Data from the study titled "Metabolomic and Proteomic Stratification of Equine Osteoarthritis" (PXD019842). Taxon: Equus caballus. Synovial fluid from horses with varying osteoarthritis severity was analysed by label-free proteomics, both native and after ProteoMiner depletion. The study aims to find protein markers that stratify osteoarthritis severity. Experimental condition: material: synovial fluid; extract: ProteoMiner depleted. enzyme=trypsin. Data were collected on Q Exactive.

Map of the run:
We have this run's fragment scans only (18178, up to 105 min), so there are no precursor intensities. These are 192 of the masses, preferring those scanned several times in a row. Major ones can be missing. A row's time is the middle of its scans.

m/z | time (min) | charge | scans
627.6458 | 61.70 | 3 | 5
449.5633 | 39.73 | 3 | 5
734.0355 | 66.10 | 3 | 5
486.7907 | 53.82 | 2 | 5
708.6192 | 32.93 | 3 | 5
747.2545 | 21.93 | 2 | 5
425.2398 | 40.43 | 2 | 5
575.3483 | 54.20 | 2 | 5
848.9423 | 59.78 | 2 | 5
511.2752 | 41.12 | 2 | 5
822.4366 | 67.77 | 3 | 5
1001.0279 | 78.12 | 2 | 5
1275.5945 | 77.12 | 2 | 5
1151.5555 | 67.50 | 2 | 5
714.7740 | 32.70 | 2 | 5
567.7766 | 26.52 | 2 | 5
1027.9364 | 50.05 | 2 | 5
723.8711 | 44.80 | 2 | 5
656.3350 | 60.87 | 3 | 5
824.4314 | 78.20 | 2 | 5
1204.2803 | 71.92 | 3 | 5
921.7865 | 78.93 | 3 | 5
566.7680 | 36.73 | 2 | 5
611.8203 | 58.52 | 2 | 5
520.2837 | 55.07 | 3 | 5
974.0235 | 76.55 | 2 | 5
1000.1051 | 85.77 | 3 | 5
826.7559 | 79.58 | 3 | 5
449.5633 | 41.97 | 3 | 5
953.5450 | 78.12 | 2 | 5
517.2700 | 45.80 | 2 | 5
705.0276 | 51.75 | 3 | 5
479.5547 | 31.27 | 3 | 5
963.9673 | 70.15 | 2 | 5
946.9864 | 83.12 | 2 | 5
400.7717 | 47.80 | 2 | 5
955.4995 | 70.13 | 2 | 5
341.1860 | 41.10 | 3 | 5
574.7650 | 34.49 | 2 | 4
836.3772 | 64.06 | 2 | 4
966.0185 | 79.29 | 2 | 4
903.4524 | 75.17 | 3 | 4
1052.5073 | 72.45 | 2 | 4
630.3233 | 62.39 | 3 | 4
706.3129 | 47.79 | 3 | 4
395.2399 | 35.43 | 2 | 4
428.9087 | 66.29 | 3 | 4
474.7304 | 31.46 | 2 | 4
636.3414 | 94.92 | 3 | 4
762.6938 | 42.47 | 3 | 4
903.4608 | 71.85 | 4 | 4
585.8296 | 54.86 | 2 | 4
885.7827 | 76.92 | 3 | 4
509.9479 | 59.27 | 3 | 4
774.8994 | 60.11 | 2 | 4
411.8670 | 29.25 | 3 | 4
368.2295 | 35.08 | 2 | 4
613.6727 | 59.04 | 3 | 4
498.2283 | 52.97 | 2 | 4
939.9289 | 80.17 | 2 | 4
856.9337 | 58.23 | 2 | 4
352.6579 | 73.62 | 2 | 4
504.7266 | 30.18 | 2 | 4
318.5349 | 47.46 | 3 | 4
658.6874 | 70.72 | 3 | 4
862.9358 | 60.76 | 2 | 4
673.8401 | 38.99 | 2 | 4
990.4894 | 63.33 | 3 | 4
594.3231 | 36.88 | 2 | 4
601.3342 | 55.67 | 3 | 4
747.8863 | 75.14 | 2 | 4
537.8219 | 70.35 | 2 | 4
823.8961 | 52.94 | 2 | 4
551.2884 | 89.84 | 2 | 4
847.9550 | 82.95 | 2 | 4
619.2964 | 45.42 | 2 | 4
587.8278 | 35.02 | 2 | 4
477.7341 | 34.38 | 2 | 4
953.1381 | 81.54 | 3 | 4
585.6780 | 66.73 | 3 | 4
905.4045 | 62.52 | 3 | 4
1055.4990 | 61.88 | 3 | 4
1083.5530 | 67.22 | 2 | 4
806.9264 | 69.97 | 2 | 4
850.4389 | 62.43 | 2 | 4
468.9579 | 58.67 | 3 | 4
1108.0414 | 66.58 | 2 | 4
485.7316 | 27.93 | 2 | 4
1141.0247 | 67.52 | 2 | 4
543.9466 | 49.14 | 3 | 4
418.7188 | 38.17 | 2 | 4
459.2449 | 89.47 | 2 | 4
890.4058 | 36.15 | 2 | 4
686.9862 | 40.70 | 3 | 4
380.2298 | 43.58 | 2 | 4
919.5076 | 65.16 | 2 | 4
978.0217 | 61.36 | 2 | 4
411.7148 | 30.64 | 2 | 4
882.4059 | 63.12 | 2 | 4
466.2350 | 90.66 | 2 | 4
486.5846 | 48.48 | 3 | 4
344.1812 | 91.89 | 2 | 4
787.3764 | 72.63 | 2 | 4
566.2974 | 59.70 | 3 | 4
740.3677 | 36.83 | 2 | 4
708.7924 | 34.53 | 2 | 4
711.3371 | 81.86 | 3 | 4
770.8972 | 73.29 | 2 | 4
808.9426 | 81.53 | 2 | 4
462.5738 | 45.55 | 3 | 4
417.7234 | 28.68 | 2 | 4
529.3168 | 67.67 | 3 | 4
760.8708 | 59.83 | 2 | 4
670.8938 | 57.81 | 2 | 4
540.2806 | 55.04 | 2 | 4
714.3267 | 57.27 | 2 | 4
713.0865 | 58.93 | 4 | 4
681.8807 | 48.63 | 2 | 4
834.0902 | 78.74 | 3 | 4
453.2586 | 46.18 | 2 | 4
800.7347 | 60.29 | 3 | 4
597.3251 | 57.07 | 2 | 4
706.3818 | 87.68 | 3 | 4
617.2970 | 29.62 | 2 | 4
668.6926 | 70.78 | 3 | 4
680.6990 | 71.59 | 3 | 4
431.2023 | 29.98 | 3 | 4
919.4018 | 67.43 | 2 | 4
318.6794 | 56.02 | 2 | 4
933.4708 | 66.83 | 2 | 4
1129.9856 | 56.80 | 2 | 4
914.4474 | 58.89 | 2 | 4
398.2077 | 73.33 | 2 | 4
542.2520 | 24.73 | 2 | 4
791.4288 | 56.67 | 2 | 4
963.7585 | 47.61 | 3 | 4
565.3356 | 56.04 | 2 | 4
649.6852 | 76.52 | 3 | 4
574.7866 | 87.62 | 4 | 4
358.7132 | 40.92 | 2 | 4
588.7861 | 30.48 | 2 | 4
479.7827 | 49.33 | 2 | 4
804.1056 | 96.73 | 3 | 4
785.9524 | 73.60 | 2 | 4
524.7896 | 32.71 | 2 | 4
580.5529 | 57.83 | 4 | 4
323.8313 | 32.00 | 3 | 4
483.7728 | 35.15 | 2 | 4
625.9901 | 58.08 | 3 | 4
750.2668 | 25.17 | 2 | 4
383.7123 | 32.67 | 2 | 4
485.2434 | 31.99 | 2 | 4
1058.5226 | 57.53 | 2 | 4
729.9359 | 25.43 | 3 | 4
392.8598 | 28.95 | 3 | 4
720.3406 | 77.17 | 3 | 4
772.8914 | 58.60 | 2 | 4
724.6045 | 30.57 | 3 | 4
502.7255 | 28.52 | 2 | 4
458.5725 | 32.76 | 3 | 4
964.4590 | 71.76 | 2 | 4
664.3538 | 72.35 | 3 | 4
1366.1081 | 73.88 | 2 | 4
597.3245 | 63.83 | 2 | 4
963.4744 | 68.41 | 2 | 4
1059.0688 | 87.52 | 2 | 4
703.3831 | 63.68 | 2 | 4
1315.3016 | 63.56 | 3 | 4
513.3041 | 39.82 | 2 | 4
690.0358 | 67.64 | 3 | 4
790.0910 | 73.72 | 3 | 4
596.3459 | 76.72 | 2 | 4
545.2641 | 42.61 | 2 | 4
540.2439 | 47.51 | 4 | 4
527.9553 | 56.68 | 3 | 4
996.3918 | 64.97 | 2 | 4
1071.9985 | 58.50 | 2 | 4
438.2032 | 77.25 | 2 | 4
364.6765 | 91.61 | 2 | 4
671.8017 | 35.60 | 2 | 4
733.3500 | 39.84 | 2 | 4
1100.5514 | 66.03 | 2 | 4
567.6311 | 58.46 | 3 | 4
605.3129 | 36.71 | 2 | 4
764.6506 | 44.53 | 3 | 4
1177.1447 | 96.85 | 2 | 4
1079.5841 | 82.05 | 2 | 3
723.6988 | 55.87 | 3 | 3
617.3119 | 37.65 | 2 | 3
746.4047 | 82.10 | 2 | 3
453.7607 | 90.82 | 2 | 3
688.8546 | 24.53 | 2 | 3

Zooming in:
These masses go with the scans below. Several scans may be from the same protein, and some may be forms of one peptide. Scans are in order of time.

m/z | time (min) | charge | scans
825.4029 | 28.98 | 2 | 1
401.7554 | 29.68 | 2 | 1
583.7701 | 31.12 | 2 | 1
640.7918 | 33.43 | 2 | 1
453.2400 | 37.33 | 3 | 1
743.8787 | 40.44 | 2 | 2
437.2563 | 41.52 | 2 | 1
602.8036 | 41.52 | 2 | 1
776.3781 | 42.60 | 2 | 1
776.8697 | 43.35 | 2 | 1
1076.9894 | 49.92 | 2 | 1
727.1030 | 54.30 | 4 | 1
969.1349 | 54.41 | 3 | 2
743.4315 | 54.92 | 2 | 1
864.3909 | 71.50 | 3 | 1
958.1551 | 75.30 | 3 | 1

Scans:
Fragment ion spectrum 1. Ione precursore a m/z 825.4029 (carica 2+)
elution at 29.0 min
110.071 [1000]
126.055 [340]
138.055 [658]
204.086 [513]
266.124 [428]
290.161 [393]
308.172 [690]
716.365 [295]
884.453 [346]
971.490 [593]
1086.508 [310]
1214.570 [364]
Ion assignments:
ion	m/z
Imm-H	110.071
b3	308.172
y10	971.490
internal HQ	266.124
b3-H2O	290.161
y12	1214.570
y9	884.453
y11	1086.508
y7	716.365
Candidate: GLHQQDSPAPNTGTAR
Certainty: 90%

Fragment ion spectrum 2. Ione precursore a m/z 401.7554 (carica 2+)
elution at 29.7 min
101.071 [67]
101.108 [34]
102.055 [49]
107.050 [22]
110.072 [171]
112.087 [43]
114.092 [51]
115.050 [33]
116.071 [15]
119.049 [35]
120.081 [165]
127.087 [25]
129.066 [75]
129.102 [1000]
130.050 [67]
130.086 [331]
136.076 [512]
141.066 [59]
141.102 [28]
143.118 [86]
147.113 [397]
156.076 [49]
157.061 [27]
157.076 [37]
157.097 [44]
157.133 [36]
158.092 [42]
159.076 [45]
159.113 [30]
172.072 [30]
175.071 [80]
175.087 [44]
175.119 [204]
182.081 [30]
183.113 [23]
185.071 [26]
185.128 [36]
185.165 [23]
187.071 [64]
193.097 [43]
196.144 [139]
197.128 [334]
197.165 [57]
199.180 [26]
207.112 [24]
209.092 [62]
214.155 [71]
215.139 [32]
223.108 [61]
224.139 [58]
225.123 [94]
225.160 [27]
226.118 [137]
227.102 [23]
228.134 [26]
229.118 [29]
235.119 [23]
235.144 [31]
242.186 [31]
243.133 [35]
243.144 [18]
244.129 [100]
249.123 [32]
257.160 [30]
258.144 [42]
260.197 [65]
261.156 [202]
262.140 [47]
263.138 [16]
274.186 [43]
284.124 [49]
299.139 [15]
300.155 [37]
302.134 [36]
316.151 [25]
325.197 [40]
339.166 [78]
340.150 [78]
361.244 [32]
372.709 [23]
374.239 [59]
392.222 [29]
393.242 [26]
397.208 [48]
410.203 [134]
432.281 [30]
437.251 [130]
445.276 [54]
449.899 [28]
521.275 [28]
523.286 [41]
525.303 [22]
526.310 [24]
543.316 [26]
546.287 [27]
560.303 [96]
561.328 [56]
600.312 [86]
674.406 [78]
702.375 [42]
Ion assignments:
ion	m/z
y1-H2O	129.102
y1	147.113
y1-NH3	130.086
y6	674.406
y2	260.197
y5	561.328
Imm-E	102.055
a1	101.108
y3	361.244
b2	242.186
y4	432.281
b2-NH3	225.160
b5	543.316
precursor-NH3^2+	393.242
b5-H2O	525.303
Candidate: KLEATIK
Certainty: 99%

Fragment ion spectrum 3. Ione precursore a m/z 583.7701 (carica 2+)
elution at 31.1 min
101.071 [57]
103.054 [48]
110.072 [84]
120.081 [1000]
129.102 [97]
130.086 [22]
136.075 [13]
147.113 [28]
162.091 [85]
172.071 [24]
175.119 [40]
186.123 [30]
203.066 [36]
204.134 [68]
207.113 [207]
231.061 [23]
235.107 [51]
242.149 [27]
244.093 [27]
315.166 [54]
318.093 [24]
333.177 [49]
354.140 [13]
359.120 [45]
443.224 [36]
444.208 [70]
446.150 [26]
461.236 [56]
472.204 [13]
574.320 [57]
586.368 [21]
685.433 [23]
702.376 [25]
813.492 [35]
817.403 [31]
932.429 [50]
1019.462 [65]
Ion assignments:
ion	m/z
Imm-F	120.081
a2	207.113
y1-H2O	129.102
y4-NH3	444.208
y2	204.134
y9	1019.462
Imm-Q	101.071
y5	574.320
y4	461.236
y3-H2O	315.166
b2	235.107
y8	932.429
y3	333.177
internal DDQ	359.120
internal SD	203.066
y4-H2O	443.224
y7	817.403
y2-H2O	186.123
y1	147.113
internal QL	242.149
internal DQ	244.093
internal SDDQ	446.150
y6	702.376
internal SDD	318.093
internal DD	231.061
y1-NH3	130.086
internal DDQL	472.204
Candidate: FSDDQLQEGK
Certainty: 99%

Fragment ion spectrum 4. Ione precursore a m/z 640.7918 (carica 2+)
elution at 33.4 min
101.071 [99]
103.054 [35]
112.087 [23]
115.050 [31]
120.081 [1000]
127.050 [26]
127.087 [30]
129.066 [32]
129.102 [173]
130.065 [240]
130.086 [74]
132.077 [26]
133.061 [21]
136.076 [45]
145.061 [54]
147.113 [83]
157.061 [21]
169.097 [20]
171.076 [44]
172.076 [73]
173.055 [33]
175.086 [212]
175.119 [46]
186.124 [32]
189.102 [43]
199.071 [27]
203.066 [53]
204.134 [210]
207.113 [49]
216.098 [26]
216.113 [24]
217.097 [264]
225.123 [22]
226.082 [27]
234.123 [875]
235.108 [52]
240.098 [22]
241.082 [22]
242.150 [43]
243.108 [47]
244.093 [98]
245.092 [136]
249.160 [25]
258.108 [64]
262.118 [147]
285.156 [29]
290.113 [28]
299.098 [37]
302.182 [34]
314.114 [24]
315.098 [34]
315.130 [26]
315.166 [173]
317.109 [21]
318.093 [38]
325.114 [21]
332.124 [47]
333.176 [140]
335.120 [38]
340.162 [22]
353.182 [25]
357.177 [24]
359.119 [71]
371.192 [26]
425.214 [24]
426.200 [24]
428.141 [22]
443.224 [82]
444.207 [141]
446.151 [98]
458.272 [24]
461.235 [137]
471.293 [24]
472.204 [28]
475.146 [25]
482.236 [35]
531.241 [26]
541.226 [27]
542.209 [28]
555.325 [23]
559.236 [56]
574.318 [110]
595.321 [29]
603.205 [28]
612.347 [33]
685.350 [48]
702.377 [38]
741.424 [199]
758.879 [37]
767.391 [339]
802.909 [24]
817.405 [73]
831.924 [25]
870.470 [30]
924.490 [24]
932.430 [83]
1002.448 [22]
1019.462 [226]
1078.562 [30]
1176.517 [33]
Compared with scan 3, the neutral mass is about 114.04 Da heavier. The peaks in common include scan 3's y2, y3, y4, y5, y6, y7, y8 and y9.
Ion assignments:
ion	m/z
Imm-F	120.081
a2	234.123
internal FS-H2O	217.097
y9	1019.462
y2	204.134
y1-H2O	129.102
y3-H2O	315.166
b2	262.118
y4-NH3	444.207
y3	333.176
y4	461.235
b2-NH3	245.092
y5	574.318
Imm-Q	101.071
internal SDDQ	446.151
internal DQ	244.093
y8	932.430
y1	147.113
y4-H2O	443.224
y1-NH3	130.086
y7	817.405
internal DDQ	359.119
internal QE	258.108
internal SD	203.066
internal FS	235.108
internal FS-CO	207.113
y6-NH3	685.350
b3-NH3	332.124
internal QL	242.150
internal SDD	318.093
y6	702.377
y2-H2O	186.124
internal DDQL	472.204
internal QEG	315.130
internal LQE	371.192
internal DQ-CO	216.098
internal LQE-H2O	353.182
internal DQL	357.177
internal QE-H2O	240.098
Candidate: NFSDDQLQEGK
Certainty: 99%

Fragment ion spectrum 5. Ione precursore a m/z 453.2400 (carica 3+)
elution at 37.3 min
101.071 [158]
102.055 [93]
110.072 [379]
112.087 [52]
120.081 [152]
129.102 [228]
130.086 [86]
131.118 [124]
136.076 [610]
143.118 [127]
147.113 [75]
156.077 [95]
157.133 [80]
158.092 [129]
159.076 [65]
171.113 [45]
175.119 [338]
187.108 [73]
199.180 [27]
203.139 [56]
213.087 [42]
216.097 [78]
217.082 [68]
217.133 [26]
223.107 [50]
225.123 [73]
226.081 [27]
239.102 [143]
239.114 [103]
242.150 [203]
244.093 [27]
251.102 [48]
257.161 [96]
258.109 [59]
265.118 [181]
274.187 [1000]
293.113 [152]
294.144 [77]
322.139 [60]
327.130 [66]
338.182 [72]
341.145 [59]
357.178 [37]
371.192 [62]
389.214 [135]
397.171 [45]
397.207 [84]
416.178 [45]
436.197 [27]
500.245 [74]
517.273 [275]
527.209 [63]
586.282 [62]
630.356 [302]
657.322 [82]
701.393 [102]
Ion assignments:
ion	m/z
y2	274.187
y1	175.119
y5	630.356
y4	517.273
b2	242.150
Imm-Q	101.071
y3	389.214
y1-NH3	158.092
y6	701.393
y2-NH3	257.161
Imm-E	102.055
b6	657.322
internal TN	216.097
y4-NH3	500.245
b2-NH3	225.123
b5	586.282
b3	371.192
internal QE	258.109
Imm-R-NH3	112.087
internal ETNA	416.178
internal LQD	357.178
internal QD	244.093
Candidate: LQETNAALQDVR
Certainty: 99%

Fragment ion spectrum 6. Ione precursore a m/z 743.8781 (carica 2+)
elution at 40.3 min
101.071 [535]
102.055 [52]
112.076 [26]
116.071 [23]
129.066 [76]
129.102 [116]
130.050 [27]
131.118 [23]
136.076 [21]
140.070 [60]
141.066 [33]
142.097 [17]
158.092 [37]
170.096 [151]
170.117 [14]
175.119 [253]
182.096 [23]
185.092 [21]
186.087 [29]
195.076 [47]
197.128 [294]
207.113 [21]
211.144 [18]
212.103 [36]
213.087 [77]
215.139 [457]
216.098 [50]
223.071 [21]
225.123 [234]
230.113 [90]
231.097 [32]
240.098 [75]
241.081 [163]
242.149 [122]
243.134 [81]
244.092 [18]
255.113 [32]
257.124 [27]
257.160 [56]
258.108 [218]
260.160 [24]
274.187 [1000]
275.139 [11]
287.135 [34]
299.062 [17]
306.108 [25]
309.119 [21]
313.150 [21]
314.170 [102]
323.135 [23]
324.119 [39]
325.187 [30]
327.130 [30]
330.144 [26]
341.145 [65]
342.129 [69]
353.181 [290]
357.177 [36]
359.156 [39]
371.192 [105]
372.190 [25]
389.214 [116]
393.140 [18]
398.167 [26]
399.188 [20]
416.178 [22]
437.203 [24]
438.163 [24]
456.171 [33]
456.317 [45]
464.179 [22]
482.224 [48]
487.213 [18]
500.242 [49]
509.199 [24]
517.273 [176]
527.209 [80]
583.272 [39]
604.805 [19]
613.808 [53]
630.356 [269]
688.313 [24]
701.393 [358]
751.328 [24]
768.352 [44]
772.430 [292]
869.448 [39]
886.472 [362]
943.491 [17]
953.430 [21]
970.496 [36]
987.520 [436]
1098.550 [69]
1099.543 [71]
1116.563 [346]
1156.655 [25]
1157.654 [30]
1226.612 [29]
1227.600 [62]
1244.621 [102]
Against scan 5, this peptide measures about 129.04 Da heavier. The peaks in common include that scan's y1, y2, y3, y4, y5 and y6. Moved by the same mass: that scan's b2 to 371.192 (b3 here).
Ion assignments:
ion	m/z
y2	274.187
Imm-Q	101.071
a2	215.139
y9	987.520
y8	886.472
y6	701.393
y10	1116.563
y7	772.430
b3-H2O	353.181
y5	630.356
y1	175.119
b2-H2O	225.123
internal QE	258.108
y4	517.273
internal LQ	242.149
y3	389.214
b3	371.192
y11	1244.621
internal QE-CO	230.113
b2	243.134
internal ET-H2O	213.087
internal QE-H2O	240.098
y10-NH3	1099.543
b10	1098.550
internal QET-H2O	341.145
y11-NH3	1227.600
y2-NH3	257.160
y11-H2O^2+	613.808
a1	102.055
internal TN	216.098
b4-H2O	482.224
b7-H2O	768.352
b5-H2O	583.272
internal QET	359.156
y8-NH3	869.448
y1-NH3	158.092
internal LQD	357.177
internal TNA	287.135
internal ET	231.097
internal NA	186.087
y11-H2O	1226.612
internal NAA	257.124
y3-NH3	372.190
internal ETNA	416.178
internal QD	244.092
Candidate: ELQETNAALQDVR
Certainty: 99%

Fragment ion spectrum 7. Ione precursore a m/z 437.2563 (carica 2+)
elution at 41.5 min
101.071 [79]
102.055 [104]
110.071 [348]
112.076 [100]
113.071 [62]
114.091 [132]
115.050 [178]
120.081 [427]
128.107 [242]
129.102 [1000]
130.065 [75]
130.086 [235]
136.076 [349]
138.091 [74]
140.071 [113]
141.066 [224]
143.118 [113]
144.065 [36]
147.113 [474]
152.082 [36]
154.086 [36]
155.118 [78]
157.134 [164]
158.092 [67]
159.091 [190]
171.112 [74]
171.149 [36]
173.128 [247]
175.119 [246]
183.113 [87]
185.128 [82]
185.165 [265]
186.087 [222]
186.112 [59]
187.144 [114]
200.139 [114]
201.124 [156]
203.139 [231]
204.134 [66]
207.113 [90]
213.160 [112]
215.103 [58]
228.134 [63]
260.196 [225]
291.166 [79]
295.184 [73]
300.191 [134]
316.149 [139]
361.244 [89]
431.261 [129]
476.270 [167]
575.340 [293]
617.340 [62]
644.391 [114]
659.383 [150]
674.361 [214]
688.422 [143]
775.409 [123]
Ion assignments:
ion	m/z
y1-H2O	129.102
y1	147.113
y5	575.340
y1-NH3	130.086
y2	260.196
b3	186.087
b2	115.050
y4	476.270
y6	688.422
internal VDT	316.149
y3	361.244
a3	158.092
Candidate: GGALVDTLK
Certainty: 99%

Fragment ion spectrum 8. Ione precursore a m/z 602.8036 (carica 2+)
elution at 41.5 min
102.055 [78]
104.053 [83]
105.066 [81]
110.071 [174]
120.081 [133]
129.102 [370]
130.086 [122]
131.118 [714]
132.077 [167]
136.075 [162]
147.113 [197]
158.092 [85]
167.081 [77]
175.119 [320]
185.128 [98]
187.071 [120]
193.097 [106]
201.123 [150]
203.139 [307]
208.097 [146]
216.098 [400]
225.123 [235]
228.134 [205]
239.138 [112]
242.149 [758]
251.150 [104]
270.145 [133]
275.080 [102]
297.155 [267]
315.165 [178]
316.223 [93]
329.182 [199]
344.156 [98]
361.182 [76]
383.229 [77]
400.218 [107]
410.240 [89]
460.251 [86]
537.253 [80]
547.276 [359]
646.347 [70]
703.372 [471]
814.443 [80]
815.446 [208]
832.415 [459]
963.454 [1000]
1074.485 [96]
Ion assignments:
ion	m/z
y9	963.454
b2	242.149
y7	703.372
y8	832.415
y1	175.119
b2-NH3	225.123
y6-NH3^2+	315.165
internal EG	187.071
y3-NH3	344.156
y10-NH3	1074.485
y4	460.251
y1-NH3	158.092
Imm-M	104.053
y10-H2O^2+	537.253
Imm-E	102.055
y3	361.182
y6	646.347
Candidate: LQMEGVSVGER
Certainty: 99%

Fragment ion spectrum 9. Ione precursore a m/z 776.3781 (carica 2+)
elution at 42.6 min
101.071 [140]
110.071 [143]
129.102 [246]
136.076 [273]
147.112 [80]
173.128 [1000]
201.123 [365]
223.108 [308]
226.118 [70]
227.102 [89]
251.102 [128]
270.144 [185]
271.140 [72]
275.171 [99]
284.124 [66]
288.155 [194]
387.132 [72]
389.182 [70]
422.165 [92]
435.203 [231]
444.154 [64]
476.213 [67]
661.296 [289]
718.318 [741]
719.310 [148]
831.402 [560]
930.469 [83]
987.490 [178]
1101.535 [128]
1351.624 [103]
Ion assignments:
ion	m/z
a2	173.128
y7	718.318
y8	831.402
b2	201.123
internal SY-CO	223.108
y6	661.296
Imm-Y	136.076
y1-H2O	129.102
y4	435.203
b3	288.155
b3-H2O	270.144
y10	987.490
internal SY	251.102
y11	1101.535
y13	1351.624
y3	275.171
internal SYNG	422.165
internal PE	227.102
y9	930.469
y1	147.112
internal PEC(+57.02)	387.132
internal NGV	271.140
internal GPE	284.124
internal GPEC(+57.02)	444.154
Candidate: TVSYNGVLGPEC(+57.02)GAK
Certainty: 99%

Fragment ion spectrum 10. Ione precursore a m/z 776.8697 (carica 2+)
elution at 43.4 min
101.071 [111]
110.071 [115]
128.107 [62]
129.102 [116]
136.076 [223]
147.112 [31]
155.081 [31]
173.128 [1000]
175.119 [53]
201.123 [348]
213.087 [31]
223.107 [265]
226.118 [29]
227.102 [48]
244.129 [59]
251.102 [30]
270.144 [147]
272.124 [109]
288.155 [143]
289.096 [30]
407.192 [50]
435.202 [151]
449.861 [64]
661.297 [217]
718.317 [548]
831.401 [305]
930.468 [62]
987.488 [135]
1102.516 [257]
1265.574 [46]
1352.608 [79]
Relative to scan 9, this peptide measures about 0.98 Da heavier. Recurring here: scan 9's b3, y1, y4, y6, y7, y8, y9 and y10. Moved by the same mass: scan 9's y11 to 1102.516, y13 to 1352.608.
Ion assignments:
ion	m/z
a2	173.128
y7	718.317
b2	201.123
y8	831.401
internal SY-CO	223.107
y11	1102.516
Imm-Y	136.076
y6	661.297
y4	435.202
b3-H2O	270.144
b3	288.155
y10	987.488
y1-H2O	129.102
internal N(+0.98)GV	272.124
y13	1352.608
y9	930.468
internal PE	227.102
y12	1265.574
y1	147.112
internal GP	155.081
internal C(+57.02)GA	289.096
internal SY	251.102
Candidate: TVSYN(+0.98)GVLGPEC(+57.02)GAK
Certainty: 99%

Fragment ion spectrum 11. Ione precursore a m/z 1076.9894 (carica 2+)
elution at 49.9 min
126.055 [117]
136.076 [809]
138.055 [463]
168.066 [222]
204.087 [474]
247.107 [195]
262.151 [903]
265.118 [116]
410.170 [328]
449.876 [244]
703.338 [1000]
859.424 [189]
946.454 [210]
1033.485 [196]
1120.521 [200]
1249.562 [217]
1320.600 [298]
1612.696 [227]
Ion assignments:
ion	m/z
y7	703.338
y2	262.151
Imm-Y	136.076
b3-H2O	410.170
y14	1320.600
y16	1612.696
y13	1249.562
y10	946.454
y12	1120.521
y11	1033.485
b2-H2O	247.107
y9	859.424
b2	265.118
Candidate: YTYIYEAESSSGVPGTADSR
Certainty: 99%

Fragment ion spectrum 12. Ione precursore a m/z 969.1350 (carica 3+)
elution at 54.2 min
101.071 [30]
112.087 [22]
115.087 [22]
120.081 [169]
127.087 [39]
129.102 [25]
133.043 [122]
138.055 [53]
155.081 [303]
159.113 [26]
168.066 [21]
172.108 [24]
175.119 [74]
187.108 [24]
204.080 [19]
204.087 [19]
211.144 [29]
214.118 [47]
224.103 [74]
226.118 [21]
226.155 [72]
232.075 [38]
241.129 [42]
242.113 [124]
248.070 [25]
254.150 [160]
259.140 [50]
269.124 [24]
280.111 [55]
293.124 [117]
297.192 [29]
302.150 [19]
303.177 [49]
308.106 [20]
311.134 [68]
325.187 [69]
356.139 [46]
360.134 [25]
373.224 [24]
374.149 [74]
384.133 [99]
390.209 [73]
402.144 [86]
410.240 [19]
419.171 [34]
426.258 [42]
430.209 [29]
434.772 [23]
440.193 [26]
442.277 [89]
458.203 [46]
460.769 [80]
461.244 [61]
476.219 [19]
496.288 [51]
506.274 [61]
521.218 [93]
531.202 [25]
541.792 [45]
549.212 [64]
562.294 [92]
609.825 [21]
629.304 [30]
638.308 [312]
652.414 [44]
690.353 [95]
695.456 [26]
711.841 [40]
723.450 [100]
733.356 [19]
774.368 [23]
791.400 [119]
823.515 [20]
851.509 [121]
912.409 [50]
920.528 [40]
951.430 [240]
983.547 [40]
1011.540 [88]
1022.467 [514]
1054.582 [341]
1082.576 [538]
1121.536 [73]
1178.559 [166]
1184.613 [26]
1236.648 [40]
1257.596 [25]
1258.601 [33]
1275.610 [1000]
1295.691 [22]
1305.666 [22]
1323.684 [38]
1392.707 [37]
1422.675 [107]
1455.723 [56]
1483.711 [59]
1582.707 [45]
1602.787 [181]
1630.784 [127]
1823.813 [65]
Ion assignments:
ion	m/z
y13	1275.610
b10	1082.576
y10	1022.467
a10	1054.582
y13^2+	638.308
internal PG	155.081
y9	951.430
a15	1602.787
Imm-F	120.081
y12	1178.559
internal PGV	254.150
b15	1630.784
internal PGS	242.113
Imm-C(cam)	133.043
b8	851.509
y8	791.400
y14	1422.675
b7	723.450
y7	690.353
y6	562.294
b4	442.277
b9	1011.540
internal PGSC(+57.02)	402.144
y1	175.119
internal PGS-H2O	224.103
y4	390.209
y11	1121.536
internal PGVA	325.187
y18	1823.813
internal PGSC(+57.02)F	549.212
y5	461.244
b9^2+	506.274
b14	1483.711
a14	1455.723
internal C(+57.02)F-CO	280.111
y18^2+	912.409
y3	303.177
y15	1582.707
b10^2+	541.792
b6	652.414
b8^2+	426.258
a9	983.547
y14^2+	711.841
b12	1236.648
internal PG-CO	127.087
b13	1323.684
internal C(+57.02)A	232.075
b24^2+	1258.601
y13-H2O^2+	629.304
Imm-Q	101.071
internal PL	211.144
a7	695.456
a2	159.113
internal AQC(+57.02)	360.134
y13-H2O	1257.596
internal SC(+57.02)	248.070
b2	187.108
y8-NH3	774.368
a13	1295.691
b13-H2O	1305.666
Imm-R-NH3	112.087
internal APG	226.118
b12-H2O^2+	609.825
a8	823.515
internal C(+57.02)F	308.106
internal PLAQ	410.240
y9^2+	476.219
internal C(+57.02)A-CO	204.080
b14-H2O^2+	733.356
internal FPG	302.150
Candidate: VSVRPLAQC(+57.02)APGSC(+57.02)FPGVAC(+57.02)TQTASGAR
Certainty: 99%

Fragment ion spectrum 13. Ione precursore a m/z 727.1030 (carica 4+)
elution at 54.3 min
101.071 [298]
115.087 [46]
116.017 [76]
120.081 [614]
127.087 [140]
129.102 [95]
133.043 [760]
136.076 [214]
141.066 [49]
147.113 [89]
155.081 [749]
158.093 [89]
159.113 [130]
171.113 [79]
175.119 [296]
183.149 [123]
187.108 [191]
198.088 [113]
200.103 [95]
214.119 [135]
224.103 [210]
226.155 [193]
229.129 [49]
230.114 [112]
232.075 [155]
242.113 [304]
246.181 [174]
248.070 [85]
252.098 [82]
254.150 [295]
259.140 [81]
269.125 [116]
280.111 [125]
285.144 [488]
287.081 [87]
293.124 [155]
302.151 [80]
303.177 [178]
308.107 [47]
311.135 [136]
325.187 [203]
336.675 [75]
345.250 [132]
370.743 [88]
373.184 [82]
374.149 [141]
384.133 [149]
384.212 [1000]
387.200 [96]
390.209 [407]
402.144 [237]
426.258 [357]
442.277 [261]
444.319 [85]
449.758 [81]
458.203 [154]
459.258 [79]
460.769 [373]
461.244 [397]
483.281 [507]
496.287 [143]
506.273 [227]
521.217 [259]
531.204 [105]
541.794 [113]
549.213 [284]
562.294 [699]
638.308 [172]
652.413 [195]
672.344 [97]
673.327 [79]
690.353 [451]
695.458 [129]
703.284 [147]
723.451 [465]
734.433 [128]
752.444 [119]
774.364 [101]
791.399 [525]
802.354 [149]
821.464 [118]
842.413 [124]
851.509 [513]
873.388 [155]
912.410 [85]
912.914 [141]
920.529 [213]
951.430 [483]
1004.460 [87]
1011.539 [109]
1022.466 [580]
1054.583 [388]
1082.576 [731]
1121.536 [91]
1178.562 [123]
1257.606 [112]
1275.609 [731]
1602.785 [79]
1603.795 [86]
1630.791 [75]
Same neutral mass as scan 12, in a different charge state and at about the same time. Shared peaks include that scan's y8, y9, y10, y11, y12, y13, y13^2+ and y18^2+.
Ion assignments:
ion	m/z
Imm-C(cam)	133.043
internal PG	155.081
b10	1082.576
y13	1275.609
y6	562.294
Imm-F	120.081
y10	1022.466
y8	791.399
b8	851.509
y9	951.430
b7	723.451
y7	690.353
y4	390.209
y5	461.244
a10	1054.583
b8^2+	426.258
internal PGS	242.113
Imm-Q	101.071
y1	175.119
internal PGV	254.150
internal PGSC(+57.02)F	549.213
b4	442.277
internal PGSC(+57.02)	402.144
b9^2+	506.273
internal PGS-H2O	224.103
internal PGVA	325.187
b6	652.413
b2	187.108
y3	303.177
y13^2+	638.308
internal C(+57.02)A	232.075
y18^2+ iso1	912.914
internal PG-CO	127.087
a2	159.113
a7	695.458
internal C(+57.02)F-CO	280.111
y12	1178.562
b10^2+	541.794
internal TQ	230.114
y13-H2O	1257.606
b9	1011.539
y7-H2O	672.344
y8-H2O^2+	387.200
internal AQ	200.103
y11	1121.536
y1-NH3	158.093
y10-H2O	1004.460
a15 iso1	1603.795
internal SC(+57.02)	248.070
y18^2+	912.410
y4-NH3	373.184
internal FPG	302.151
a15	1602.785
internal VA	171.113
y7-NH3	673.327
y7-H2O^2+	336.675
b15	1630.791
y2-NH3	229.129
internal C(+57.02)F	308.107
Candidate: VSVRPLAQC(+57.02)APGSC(+57.02)FPGVAC(+57.02)TQTASGAR
Certainty: 99%

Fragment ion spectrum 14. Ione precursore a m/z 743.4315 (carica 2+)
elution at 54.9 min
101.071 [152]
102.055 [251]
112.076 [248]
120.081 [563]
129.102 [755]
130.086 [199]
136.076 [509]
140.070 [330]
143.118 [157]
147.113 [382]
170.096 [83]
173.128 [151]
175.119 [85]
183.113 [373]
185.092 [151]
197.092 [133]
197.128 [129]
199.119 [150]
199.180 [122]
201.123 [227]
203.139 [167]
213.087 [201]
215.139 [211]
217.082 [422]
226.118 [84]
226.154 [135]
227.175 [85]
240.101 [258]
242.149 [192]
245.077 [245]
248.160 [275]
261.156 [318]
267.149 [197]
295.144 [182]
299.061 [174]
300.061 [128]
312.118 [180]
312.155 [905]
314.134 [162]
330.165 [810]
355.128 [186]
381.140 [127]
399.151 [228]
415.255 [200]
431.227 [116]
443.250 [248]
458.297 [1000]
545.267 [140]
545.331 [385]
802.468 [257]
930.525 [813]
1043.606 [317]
Ion assignments:
ion	m/z
y4	458.297
b3-H2O	312.155
y10	930.525
b3	330.165
y1-H2O	129.102
internal SE	217.082
y5	545.331
y1	147.113
b2-H2O	183.113
y11	1043.606
y2	248.160
y8	802.468
Imm-E	102.055
b4	443.250
b2	201.123
internal LT	215.139
a4	415.255
y1-NH3	130.086
internal LGA	242.149
internal SP	185.092
a2	173.128
internal LT-H2O	197.128
internal IL-CO	199.180
internal IL	227.175
Candidate: ISEILGAGTVSPLTK
Certainty: 99%

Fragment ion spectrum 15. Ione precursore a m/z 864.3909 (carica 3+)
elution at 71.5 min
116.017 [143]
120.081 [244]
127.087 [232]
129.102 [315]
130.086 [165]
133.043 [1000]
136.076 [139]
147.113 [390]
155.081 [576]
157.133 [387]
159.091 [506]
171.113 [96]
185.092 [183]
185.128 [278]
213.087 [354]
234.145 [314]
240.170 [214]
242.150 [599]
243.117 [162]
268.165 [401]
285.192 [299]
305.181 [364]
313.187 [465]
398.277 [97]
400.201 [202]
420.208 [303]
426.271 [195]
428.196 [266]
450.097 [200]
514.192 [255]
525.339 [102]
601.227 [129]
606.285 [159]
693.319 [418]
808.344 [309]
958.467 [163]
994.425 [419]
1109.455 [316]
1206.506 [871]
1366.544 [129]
Ion assignments:
ion	m/z
Imm-C(cam)	133.043
y10	1206.506
b3	242.150
internal PG	155.081
Imm-W	159.091
b4	313.187
y8	994.425
y6	693.319
internal PGL	268.165
y1	147.113
a2	157.133
y3	305.181
internal PD	213.087
y9	1109.455
y1-H2O	129.102
y2	234.145
y7	808.344
y4	420.208
a4	285.192
b2	185.128
internal PGLC(+57.02)	428.196
internal PDWD	514.192
internal PG-CO	127.087
b5	426.271
internal PD-CO	185.092
y1-NH3	130.086
b10	958.467
y5	606.285
internal PDWDS	601.227
y11	1366.544
b6	525.339
a5	398.277
internal LG	171.113
Candidate: ALGALVDSC(+57.02)APGLC(+57.02)PDWDSWDASK
Certainty: 99%

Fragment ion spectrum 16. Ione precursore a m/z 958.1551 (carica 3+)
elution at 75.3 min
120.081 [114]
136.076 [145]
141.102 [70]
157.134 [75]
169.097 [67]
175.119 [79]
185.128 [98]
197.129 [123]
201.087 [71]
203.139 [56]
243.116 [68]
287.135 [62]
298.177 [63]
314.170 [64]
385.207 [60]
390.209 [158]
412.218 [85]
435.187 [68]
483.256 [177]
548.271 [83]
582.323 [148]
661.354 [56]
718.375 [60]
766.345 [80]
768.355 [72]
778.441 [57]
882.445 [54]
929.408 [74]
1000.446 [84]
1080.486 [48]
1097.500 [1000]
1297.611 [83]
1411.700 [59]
Ion assignments:
ion	m/z
y9	1097.500
internal PVTNA	483.256
y3	390.209
internal PVTNAV	582.323
Imm-Y	136.076
internal PV	197.129
Imm-F	120.081
b2	185.128
internal PVTN	412.218
y8	1000.446
b5	548.271
y11	1297.611
y6	766.345
y1	175.119
a2	157.134
y7	929.408
internal AE	201.087
internal PA-CO	141.102
internal AEAY	435.187
internal PA	169.097
b3	314.170
internal PVT	298.177
internal TNA	287.135
b7	718.375
b4	385.207
b6	661.354
Candidate: IAEAYLGYPVTNAVITVPAYFNDSQR
Certainty: 99%

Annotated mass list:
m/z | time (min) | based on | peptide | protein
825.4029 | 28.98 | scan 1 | GLHQQDSPAPNTGTAR | Complement C5 (A0A9L0RMF3)
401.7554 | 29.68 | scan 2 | KLEATIK | TXN
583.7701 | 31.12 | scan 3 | FSDDQLQEGK | TAGLN2
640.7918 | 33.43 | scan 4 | NFSDDQLQEGK | TAGLN2
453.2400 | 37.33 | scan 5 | LQETNAALQDVR | COMP
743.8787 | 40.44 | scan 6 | ELQETNAALQDVR | COMP
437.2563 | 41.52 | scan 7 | GGALVDTLK | APOB
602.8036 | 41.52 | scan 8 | LQMEGVSVGER | TTC38
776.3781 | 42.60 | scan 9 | TVSYNGVLGPEC(+57.02)GAK | TGM2
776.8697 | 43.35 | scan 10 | TVSYN(+0.98)GVLGPEC(+57.02)GAK | TGM2
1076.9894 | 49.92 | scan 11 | YTYIYEAESSSGVPGTADSR | APOB
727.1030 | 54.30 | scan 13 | VSVRPLAQC(+57.02)APGSC(+57.02)FPGVAC(+57.02)TQTASGAR | COMP
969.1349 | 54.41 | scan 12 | VSVRPLAQC(+57.02)APGSC(+57.02)FPGVAC(+57.02)TQTASGAR | COMP
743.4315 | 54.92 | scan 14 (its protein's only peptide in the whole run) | ISEILGAGTVSPLTK | SERPINB8 (rests on one peptide)
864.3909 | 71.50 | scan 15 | ALGALVDSC(+57.02)APGLC(+57.02)PDWDSWDASK | FLNA
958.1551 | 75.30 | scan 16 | IAEAYLGYPVTNAVITVPAYFNDSQR | HSPA1B

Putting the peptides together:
- Scans 3 and 4: 2 peptides of Transgelin (TAGLN2, F6QXN5). These scans cover residues 181-191 of its 219 residues.
- Scans 5, 6, 12 and 13: 3 peptides of Cartilage oligomeric matrix protein (COMP, F6U3D3). These scans cover residues 42-54 and 87-114 of its 761 residues.
- Scans 7 and 11: 2 peptides of Apolipoprotein B (APOB, A0A3Q2HRX3). These scans cover residues 47-66 and 1021-1029 of its 4562 residues.